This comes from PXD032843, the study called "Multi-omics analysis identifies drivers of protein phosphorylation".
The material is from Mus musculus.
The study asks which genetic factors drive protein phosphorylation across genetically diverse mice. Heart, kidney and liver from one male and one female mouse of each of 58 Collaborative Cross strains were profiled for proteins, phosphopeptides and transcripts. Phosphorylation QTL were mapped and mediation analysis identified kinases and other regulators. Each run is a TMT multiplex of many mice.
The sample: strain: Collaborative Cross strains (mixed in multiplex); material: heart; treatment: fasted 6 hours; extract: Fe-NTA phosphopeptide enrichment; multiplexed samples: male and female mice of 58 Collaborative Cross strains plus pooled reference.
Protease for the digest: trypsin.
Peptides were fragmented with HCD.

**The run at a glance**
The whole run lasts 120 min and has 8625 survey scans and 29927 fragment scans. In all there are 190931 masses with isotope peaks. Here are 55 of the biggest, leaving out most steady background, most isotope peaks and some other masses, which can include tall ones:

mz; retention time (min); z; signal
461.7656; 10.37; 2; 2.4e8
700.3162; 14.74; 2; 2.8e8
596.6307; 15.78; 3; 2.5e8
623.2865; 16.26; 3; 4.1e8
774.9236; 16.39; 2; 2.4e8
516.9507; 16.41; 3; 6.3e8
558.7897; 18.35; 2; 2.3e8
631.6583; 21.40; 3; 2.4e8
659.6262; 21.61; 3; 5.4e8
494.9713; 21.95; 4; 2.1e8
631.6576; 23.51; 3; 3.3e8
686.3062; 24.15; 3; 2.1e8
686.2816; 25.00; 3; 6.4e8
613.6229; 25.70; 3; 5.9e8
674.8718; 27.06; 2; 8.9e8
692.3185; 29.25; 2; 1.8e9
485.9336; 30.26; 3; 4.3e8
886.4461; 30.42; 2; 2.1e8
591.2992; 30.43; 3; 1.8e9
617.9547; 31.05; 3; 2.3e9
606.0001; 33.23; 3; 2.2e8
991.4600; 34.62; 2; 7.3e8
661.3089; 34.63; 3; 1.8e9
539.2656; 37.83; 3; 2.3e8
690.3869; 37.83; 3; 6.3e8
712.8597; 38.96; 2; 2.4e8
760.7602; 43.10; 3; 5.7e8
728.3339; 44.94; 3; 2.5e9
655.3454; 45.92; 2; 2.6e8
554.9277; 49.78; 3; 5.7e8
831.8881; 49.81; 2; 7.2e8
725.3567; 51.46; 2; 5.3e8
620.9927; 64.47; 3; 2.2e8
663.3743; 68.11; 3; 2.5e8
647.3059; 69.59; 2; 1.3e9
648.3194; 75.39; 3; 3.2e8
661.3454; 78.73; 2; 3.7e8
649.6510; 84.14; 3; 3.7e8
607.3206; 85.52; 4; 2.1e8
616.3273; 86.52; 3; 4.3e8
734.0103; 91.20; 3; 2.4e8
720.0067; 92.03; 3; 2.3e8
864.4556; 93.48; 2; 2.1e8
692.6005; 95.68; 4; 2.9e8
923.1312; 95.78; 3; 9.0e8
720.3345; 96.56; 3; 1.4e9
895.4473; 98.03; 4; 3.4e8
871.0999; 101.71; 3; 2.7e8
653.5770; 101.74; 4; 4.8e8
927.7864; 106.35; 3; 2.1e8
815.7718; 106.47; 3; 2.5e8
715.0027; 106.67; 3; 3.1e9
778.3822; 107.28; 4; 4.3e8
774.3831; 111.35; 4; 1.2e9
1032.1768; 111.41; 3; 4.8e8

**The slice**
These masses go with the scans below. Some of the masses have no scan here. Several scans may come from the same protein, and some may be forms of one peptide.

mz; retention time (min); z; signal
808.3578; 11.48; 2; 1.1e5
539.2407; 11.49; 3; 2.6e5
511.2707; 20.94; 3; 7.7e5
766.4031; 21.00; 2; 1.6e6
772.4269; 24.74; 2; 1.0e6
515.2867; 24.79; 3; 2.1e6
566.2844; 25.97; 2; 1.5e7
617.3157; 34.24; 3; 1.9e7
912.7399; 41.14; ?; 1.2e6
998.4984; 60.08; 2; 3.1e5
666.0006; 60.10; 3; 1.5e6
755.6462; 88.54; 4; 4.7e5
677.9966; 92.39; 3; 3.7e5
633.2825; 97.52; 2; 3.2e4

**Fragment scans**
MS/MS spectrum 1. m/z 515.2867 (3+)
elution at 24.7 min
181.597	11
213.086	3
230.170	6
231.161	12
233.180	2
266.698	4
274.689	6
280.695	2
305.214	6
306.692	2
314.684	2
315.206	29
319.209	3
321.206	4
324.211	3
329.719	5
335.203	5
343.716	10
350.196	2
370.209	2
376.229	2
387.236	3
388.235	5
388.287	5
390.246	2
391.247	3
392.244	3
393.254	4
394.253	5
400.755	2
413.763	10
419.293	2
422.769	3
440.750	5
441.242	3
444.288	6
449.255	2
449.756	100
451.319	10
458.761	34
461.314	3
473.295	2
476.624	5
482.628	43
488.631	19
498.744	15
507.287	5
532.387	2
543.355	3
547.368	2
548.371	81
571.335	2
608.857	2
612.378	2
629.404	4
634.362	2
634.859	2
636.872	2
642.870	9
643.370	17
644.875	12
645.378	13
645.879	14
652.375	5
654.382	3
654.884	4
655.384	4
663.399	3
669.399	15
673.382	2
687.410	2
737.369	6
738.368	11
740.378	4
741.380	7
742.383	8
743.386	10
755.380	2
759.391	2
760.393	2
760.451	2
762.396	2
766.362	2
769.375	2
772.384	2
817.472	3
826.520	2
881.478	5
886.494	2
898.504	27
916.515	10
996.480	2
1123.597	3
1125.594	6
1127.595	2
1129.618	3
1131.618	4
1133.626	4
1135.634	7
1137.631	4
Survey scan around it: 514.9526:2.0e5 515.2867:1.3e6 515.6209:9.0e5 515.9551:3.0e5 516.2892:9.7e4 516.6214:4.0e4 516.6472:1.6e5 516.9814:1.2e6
Interpretation: (tmtpro)-RVS(ph)GPDPK(tmtpro)
Certainty: 0.99
Other contenders: none found
Matched peaks:
mz,ion
213.086,int. PD
231.161,b1++
274.689,y2++
280.695,b2++
305.214,tag ion
315.206,b3-H3PO4++
343.716,b4-H3PO4++
392.244,b5-H3PO4++
449.756,b6-H3PO4++
451.319,y1
461.314,b1
482.628,prec-H3PO4+++
498.744,b6++
532.387,a2
543.355,b2-NH3
548.371,y2
629.404,b3-H3PO4
663.399,y3
760.451,y4
817.472,y5
886.494,y6-H3PO4
898.504,b6-H3PO4
996.480,b6

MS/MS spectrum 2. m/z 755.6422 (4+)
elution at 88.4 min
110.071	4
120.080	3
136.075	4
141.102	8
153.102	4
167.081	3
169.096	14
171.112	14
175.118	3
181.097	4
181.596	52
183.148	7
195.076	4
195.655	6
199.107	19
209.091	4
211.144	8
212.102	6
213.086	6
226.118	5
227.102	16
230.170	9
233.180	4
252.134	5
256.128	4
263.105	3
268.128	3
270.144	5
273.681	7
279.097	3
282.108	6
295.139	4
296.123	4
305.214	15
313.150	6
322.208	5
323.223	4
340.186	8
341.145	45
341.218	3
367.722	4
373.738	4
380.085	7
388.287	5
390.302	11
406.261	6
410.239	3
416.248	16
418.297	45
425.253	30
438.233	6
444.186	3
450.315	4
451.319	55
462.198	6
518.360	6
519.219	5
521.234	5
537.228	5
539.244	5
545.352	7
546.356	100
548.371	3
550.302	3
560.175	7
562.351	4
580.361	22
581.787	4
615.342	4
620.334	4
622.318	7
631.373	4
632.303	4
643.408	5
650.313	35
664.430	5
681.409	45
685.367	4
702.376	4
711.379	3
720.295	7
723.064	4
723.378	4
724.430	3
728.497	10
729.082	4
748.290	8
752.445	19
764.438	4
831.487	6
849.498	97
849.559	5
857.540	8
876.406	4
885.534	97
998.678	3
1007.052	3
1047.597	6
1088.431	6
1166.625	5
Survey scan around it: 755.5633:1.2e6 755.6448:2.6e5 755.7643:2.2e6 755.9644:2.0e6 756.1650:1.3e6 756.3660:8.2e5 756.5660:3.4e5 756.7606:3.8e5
Interpretation: (tmtpro)-IQPLEPDS(ph)PTGLPENPTPATEK(tmtpro)
Certainty: 0.95
Other contenders: none found
Matched peaks:
mz,ion
141.102,int. PA-CO
169.096,int. PA
171.112,int. GL
181.097,int. PT-H2O
183.148,int. PL-CO
199.107,int. PT
209.091,int. EP-H2O
211.144,int. PL
212.102,int. NP
213.086,int. PD
226.118,int. QP
227.102,int. EP
252.134,int. TPA-H2O
256.128,int. PTG
270.144,int. TPA
295.139,int. NPT-H2O
305.214,tag ion
313.150,int. NPT
340.186,int. PLE
341.145,int. PEN
367.722,y4-H2O++
380.085,int. PDS(ph)
390.302,a1
416.248,y5-H2O++
418.297,b1
425.253,y5++
451.319,y1
518.360,a2
539.244,int. PENPT
546.356,b2
562.351,y2-H2O
580.361,y2
643.408,b3
681.409,y3
685.367,y10-H2O++
752.445,y4
831.487,y5-H2O
849.498,y5
857.540,a5
885.534,b5
1047.597,y7
1166.625,b8-H3PO4

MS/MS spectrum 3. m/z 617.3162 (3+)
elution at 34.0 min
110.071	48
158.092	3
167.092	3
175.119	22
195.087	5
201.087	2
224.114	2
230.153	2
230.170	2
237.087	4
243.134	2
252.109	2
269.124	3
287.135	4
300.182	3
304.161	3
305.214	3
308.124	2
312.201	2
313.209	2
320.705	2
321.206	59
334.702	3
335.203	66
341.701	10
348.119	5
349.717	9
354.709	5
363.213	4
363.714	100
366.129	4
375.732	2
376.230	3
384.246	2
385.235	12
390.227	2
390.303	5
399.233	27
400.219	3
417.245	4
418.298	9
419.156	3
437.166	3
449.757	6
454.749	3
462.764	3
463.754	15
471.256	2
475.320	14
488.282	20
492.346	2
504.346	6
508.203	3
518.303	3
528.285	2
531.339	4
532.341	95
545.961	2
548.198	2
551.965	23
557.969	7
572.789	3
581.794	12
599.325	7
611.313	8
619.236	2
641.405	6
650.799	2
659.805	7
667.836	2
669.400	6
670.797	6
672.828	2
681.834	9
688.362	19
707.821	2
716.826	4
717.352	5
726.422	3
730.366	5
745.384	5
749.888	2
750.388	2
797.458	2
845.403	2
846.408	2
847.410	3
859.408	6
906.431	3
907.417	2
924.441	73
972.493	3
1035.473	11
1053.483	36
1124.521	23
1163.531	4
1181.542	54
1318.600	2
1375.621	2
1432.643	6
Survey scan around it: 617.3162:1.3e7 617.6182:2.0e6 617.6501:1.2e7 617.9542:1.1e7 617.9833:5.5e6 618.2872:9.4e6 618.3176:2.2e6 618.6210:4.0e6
Interpretation: (tmtpro)-IGGHGAEYVAEASER
Certainty: 0.75
Other contenders: another sequence or form - 0.25
Matched peaks:
mz,ion
110.071,imm H
158.092,y1-NH3
167.092,int. GH-CO
175.119,y1
195.087,int. GH
201.087,int. AE
252.109,int. GGH
287.135,y2-NH3
304.161,y2
305.214,tag ion
335.203,b4++
354.709,b5-H2O++
363.714,b5++
390.227,b6-H2O++
390.303,a1
399.233,b6++
418.298,b1
454.749,b7-H2O++
463.754,b7++
475.320,b2
504.346,a3
532.341,b3
611.313,prec-H2O+++
641.405,a4
650.799,y12-H2O++
659.805,y12++
669.400,b4
707.821,y14-H2O++
716.826,y14++
726.422,b5
797.458,b6
906.431,y8-H2O
907.417,y8-NH3
924.441,y8
1035.473,y9-H2O
1053.483,y9
1124.521,y10
1163.531,y11-H2O
1181.542,y11
1318.600,y12
1375.621,y13
1432.643,y14

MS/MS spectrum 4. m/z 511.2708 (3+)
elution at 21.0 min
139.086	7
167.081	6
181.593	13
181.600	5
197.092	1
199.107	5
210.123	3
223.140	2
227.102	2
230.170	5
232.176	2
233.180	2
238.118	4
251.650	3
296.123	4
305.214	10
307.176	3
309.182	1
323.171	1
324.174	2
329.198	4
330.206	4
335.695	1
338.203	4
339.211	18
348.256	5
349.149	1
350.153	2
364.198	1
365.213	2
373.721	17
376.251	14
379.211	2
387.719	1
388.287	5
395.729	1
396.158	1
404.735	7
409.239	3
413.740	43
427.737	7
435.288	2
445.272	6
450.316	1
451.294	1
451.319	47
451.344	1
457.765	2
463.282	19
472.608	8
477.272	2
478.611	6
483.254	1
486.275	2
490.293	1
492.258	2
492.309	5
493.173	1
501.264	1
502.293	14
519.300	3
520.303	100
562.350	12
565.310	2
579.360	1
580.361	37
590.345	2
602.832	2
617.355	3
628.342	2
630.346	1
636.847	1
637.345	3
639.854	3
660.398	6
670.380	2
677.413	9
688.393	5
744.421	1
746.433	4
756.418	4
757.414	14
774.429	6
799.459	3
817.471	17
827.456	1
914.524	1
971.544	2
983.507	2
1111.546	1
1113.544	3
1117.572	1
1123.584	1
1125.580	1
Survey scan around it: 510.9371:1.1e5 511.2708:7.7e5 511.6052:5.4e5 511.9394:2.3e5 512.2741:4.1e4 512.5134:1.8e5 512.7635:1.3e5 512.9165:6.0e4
Interpretation: (tmtpro)-ASGPAS(ph)PEK(tmtpro)
Certainty: 0.99
Other contenders: none found
Matched peaks:
mz,ion
199.107,int. PE-CO
227.102,int. PE
305.214,tag ion
330.206,y3-H2O++
339.211,y3++
348.256,a1
373.721,y4-H3PO4++
376.251,b1
409.239,y5-H3PO4++
435.288,a2
445.272,b2-H2O
451.319,y1
457.765,y6-H3PO4++
463.282,b2
478.611,prec-H3PO4+++
486.275,y7-H3PO4++
492.309,a3
502.293,b3-H2O
520.303,b3
562.350,y2-H2O
580.361,y2
617.355,b4
660.398,a5
670.380,b5-H2O
677.413,y3
688.393,b5
746.433,y4-H3PO4
757.414,b6-H3PO4
817.471,y5-H3PO4
914.524,y6-H3PO4
971.544,y7-H3PO4
983.507,b8-H3PO4

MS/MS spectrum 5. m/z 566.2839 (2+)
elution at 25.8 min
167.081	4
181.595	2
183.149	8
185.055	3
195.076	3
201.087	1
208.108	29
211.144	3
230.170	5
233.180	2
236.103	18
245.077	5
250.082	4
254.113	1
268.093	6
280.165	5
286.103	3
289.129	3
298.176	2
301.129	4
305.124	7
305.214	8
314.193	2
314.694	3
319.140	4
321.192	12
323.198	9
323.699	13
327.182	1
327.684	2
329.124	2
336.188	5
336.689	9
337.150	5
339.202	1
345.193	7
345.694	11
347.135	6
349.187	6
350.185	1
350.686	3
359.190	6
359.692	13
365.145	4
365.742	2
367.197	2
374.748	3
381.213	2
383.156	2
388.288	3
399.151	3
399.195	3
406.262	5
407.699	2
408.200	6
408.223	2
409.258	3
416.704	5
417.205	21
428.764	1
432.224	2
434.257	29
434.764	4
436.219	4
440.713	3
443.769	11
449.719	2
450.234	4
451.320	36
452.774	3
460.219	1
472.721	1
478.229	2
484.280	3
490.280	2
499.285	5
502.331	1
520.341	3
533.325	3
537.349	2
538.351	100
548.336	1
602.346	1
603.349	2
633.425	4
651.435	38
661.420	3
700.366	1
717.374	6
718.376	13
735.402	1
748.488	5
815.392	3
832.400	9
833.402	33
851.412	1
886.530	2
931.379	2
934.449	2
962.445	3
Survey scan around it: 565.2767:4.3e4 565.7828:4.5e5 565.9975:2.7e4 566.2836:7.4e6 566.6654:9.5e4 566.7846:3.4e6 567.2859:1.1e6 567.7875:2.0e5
Interpretation: (ac)-SSS(ph)PLSK(tmtpro)
Certainty: 0.95
Other contenders: none found
Matched peaks:
mz,ion
280.165,int. PLS-H2O
286.103,b3-H3PO4
298.176,int. PLS
305.214,tag ion
365.742,y4-H2O++
374.748,y4++
383.156,b4-H3PO4
409.258,y5-H3PO4++
451.320,y1
452.774,y6-H3PO4++
520.341,y2-H2O
538.351,y2
633.425,y3-H2O
651.435,y3
748.488,y4

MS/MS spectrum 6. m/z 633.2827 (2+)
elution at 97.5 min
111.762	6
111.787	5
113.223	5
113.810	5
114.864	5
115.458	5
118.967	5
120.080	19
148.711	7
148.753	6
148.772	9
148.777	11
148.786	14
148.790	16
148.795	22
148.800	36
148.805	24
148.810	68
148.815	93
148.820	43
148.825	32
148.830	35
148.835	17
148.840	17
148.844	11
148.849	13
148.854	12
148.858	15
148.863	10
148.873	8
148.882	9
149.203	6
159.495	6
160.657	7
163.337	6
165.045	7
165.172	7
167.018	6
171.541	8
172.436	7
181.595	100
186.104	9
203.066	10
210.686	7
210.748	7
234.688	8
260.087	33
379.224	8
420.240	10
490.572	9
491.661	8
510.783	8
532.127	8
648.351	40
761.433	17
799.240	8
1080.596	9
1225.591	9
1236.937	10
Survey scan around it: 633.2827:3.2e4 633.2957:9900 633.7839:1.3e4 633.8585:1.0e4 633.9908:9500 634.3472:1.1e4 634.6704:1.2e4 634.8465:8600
Interpretation: no reliable match

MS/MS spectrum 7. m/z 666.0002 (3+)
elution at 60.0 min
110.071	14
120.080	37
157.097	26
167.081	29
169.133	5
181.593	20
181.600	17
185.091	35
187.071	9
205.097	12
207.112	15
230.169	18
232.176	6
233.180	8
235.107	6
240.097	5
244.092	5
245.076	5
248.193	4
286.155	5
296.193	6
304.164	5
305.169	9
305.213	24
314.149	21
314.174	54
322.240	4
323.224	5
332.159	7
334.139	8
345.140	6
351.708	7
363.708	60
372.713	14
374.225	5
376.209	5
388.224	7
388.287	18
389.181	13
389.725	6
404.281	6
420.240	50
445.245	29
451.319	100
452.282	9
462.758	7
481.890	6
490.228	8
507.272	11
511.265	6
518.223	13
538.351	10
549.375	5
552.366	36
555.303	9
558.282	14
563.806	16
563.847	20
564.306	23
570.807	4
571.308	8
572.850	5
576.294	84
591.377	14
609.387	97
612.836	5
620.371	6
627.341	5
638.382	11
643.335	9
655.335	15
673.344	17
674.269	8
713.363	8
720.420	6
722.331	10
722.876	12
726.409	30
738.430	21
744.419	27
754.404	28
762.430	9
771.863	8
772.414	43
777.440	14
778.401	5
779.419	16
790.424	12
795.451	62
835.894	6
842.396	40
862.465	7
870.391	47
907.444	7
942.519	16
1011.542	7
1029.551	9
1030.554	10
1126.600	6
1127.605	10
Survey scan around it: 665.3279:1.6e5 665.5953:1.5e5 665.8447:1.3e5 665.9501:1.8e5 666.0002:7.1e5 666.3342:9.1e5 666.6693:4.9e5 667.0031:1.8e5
Interpretation: (tmtpro)-DSS(ph)PVPSFGEGTK(tmtpro)
Certainty: 0.98
Other contenders: none found
Matched peaks:
mz,ion
120.080,imm F
157.097,int. PS-CO
167.081,int. PS-H2O
185.091,int. PS
187.071,int. GE
205.097,int. FG
207.112,int. SF-CO
235.107,int. SF
244.092,int. GEG
296.193,y3-H2O++
305.213,tag ion
314.149,int. PSF-H2O
332.159,int. PSF
334.139,int. FGE
345.140,int. GEGT
389.181,int. PSFG
420.240,b1
451.319,y1
462.758,y6-H2O++
507.272,b2
518.223,int. PSFGE
552.366,y2
563.806,y8++
564.306,y8++ 13C
576.294,b3-H3PO4
591.377,y3-H2O
609.387,y3
673.344,b4-H3PO4
674.269,b3
720.420,y4-H2O
738.430,y4
772.414,b5-H3PO4
777.440,y5-H2O
795.451,y5
842.396,a5
870.391,b5
942.519,y6
1011.542,y7-H2O
1029.551,y7
1030.554,y7 13C
1126.600,y8

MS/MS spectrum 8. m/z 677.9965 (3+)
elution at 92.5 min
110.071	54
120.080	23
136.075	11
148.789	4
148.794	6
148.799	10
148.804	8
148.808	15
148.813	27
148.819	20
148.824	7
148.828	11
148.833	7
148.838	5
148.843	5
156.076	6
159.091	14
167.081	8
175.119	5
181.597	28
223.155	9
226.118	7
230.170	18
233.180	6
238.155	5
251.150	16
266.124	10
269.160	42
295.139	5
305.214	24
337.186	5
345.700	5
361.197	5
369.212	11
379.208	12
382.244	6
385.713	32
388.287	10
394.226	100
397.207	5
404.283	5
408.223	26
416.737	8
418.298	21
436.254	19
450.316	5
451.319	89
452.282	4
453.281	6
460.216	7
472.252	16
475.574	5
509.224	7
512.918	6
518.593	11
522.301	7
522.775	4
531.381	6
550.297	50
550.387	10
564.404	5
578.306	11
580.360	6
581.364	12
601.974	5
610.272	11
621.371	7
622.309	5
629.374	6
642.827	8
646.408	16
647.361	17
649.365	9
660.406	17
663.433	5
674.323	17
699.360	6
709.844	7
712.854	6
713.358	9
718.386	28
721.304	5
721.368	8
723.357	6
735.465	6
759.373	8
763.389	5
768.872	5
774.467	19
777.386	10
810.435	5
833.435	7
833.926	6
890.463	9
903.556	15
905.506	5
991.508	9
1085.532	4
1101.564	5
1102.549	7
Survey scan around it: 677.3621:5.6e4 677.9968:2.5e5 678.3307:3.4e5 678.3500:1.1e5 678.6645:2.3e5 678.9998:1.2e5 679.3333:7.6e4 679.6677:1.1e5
Interpretation: (tmtpro)-MNVS(ph)PQTGWHQLHL
Certainty: 0.99
Other contenders: none found
Matched peaks:
mz,ion
110.071,imm H
159.091,imm W
251.150,y2-H2O
269.160,y2
305.214,tag ion
379.208,int. HQL
382.244,y3
436.254,b1
509.224,int. GWHQ
522.301,a2
550.297,b2
621.371,a3
647.361,y5
649.365,b3
712.854,b10-H3PO4++
713.358,b10-H3PO4++ 13C
718.386,b4-H3PO4
833.435,y6
890.463,y7
991.508,y8
1101.564,b8-H3PO4
1102.549,y9-NH3

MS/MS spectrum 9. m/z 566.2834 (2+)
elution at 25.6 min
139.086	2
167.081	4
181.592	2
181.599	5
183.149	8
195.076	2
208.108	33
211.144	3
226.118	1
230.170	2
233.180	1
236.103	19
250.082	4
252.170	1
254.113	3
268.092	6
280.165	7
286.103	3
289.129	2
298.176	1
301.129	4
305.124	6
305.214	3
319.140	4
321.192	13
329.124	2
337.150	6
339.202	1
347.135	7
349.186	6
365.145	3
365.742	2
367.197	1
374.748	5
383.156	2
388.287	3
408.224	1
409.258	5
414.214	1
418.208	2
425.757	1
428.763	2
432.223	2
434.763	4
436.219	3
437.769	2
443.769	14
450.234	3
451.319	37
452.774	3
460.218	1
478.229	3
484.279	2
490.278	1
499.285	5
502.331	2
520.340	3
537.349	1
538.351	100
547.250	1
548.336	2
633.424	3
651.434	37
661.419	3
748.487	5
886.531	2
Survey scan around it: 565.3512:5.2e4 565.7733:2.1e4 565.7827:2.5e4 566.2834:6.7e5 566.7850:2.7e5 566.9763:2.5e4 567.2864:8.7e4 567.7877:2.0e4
The same precursor as scan 5 and at about the same time. The peaks in common include scan 5's y1, y2, y3, y4 and y4++.
Interpretation: (ac)-SSS(ph)PLSK(tmtpro)
Certainty: 0.95
Other contenders: none found
Matched peaks:
mz,ion
183.149,int. PL-CO
211.144,int. PL
280.165,int. PLS-H2O
286.103,b3-H3PO4
298.176,int. PLS
305.214,tag ion
365.742,y4-H2O++
374.748,y4++
383.156,b4-H3PO4
409.258,y5-H3PO4++
451.319,y1
452.774,y6-H3PO4++
520.340,y2-H2O
538.351,y2
633.424,y3-H2O
651.434,y3
748.487,y4

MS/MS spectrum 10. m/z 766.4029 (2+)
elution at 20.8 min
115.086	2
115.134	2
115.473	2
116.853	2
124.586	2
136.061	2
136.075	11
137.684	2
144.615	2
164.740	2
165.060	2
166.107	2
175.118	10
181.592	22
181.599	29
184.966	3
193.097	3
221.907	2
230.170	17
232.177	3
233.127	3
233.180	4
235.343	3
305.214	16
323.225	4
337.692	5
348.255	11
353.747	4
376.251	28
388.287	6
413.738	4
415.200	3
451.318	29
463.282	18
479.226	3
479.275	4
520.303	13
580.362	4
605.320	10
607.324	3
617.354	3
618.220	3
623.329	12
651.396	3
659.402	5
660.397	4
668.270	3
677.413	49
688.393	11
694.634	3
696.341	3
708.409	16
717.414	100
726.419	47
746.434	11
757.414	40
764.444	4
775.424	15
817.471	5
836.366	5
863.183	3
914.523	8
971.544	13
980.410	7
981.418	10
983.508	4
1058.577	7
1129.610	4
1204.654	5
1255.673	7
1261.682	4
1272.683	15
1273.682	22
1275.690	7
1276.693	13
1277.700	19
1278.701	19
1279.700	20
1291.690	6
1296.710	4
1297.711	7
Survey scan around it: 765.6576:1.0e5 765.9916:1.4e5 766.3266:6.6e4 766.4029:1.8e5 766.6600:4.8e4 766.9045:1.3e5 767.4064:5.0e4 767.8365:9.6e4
Same neutral mass as scan 4, at another charge and at about the same time. Shared peaks include scan 4's b1, b2, b3, b4, b5, y1, y2 and y3.
Interpretation: (tmtpro)-ASGPAS(ph)PEK(tmtpro)
Certainty: 0.99
Other contenders: none found
Matched peaks:
mz,ion
305.214,tag ion
348.255,a1
376.251,b1
451.318,y1
463.282,b2
520.303,b3
580.362,y2
617.354,b4
659.402,y3-H2O
660.397,a5
677.413,y3
688.393,b5
717.414,prec-H3PO4++
746.434,y4-H3PO4
817.471,y5-H3PO4
914.523,y6-H3PO4
971.544,y7-H3PO4
983.508,b8-H3PO4
1058.577,y8-H3PO4

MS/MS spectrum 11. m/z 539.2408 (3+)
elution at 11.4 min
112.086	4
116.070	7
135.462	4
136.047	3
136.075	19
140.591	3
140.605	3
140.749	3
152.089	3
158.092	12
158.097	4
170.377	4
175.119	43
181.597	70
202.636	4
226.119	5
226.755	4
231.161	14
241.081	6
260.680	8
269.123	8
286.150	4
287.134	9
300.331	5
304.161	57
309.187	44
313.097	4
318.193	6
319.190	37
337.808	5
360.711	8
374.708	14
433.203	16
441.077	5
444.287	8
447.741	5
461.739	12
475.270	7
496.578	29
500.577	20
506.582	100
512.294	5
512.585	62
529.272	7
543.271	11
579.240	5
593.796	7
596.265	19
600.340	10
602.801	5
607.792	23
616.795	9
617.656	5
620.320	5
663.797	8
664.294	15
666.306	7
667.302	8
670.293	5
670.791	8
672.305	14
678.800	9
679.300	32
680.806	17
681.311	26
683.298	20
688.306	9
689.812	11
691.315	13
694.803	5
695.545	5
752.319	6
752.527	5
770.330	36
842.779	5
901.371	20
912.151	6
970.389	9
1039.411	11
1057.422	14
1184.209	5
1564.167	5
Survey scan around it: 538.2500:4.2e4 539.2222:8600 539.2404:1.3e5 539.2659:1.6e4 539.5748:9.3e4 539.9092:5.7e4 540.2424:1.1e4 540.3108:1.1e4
Interpretation: (tmtpro)-RSS(ph)MSSYEER
Certainty: 0.90
Other contenders: (tmtpro)-RS(ph)SMSSYEER - 0.05
Matched peaks for the first candidate:
mz,ion
112.086,imm R-NH3
136.075,imm Y
158.092,y1-NH3
175.119,y1
231.161,b1++
286.150,y2-H2O
287.134,y2-NH3
304.161,y2
309.187,b3-H3PO4++
374.708,b4-H3PO4++
433.203,y3
461.739,b6-H3PO4++
506.582,prec-H3PO4+++
543.271,b7-H3PO4++
579.240,y4-NH3
596.265,y4
607.792,b8-H3PO4++
683.298,y5
752.319,y6-H2O
770.330,y6
901.371,y7
970.389,y8-H3PO4
1057.422,y9-H3PO4

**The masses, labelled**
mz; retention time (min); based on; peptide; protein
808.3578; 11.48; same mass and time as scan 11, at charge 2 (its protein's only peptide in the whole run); (tmtpro)-RSS(ph)MSSYEER (site uncertain); Fez2 (rests on one peptide)
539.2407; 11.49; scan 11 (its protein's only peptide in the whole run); (tmtpro)-RSS(ph)MSSYEER (site uncertain); Fez2 (rests on one peptide)
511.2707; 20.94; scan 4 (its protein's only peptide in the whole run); (tmtpro)-ASGPAS(ph)PEK(tmtpro); Tcof1 (rests on one peptide)
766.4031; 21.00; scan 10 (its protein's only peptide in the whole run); (tmtpro)-ASGPAS(ph)PEK(tmtpro); Tcof1 (rests on one peptide)
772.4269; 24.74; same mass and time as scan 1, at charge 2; (tmtpro)-RVS(ph)GPDPK(tmtpro); Uba1
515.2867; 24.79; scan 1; (tmtpro)-RVS(ph)GPDPK(tmtpro); Uba1
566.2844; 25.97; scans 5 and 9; (ac)-SSS(ph)PLSK(tmtpro); Uba1
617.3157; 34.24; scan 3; (tmtpro)-IGGHGAEYVAEASER (uncertain); -
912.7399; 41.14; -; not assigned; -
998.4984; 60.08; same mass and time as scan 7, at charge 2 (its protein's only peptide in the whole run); (tmtpro)-DSS(ph)PVPSFGEGTK(tmtpro); Fam98c (rests on one peptide)
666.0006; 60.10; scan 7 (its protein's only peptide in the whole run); (tmtpro)-DSS(ph)PVPSFGEGTK(tmtpro); Fam98c (rests on one peptide)
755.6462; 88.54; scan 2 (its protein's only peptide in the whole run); (tmtpro)-IQPLEPDS(ph)PTGLPENPTPATEK(tmtpro); Zbtb21 (rests on one peptide)
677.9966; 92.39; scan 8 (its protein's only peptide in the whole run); (tmtpro)-MNVS(ph)PQTGWHQLHL; Meaf6 (rests on one peptide)
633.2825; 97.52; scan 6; not assigned; -

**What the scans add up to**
- Scans 1, 5 and 9: 2 peptides of Ubiquitin-like modifier-activating enzyme 1 (Uba1, Q02053). These scans cover residues 2-8 and 11-18 of its 1058 residues.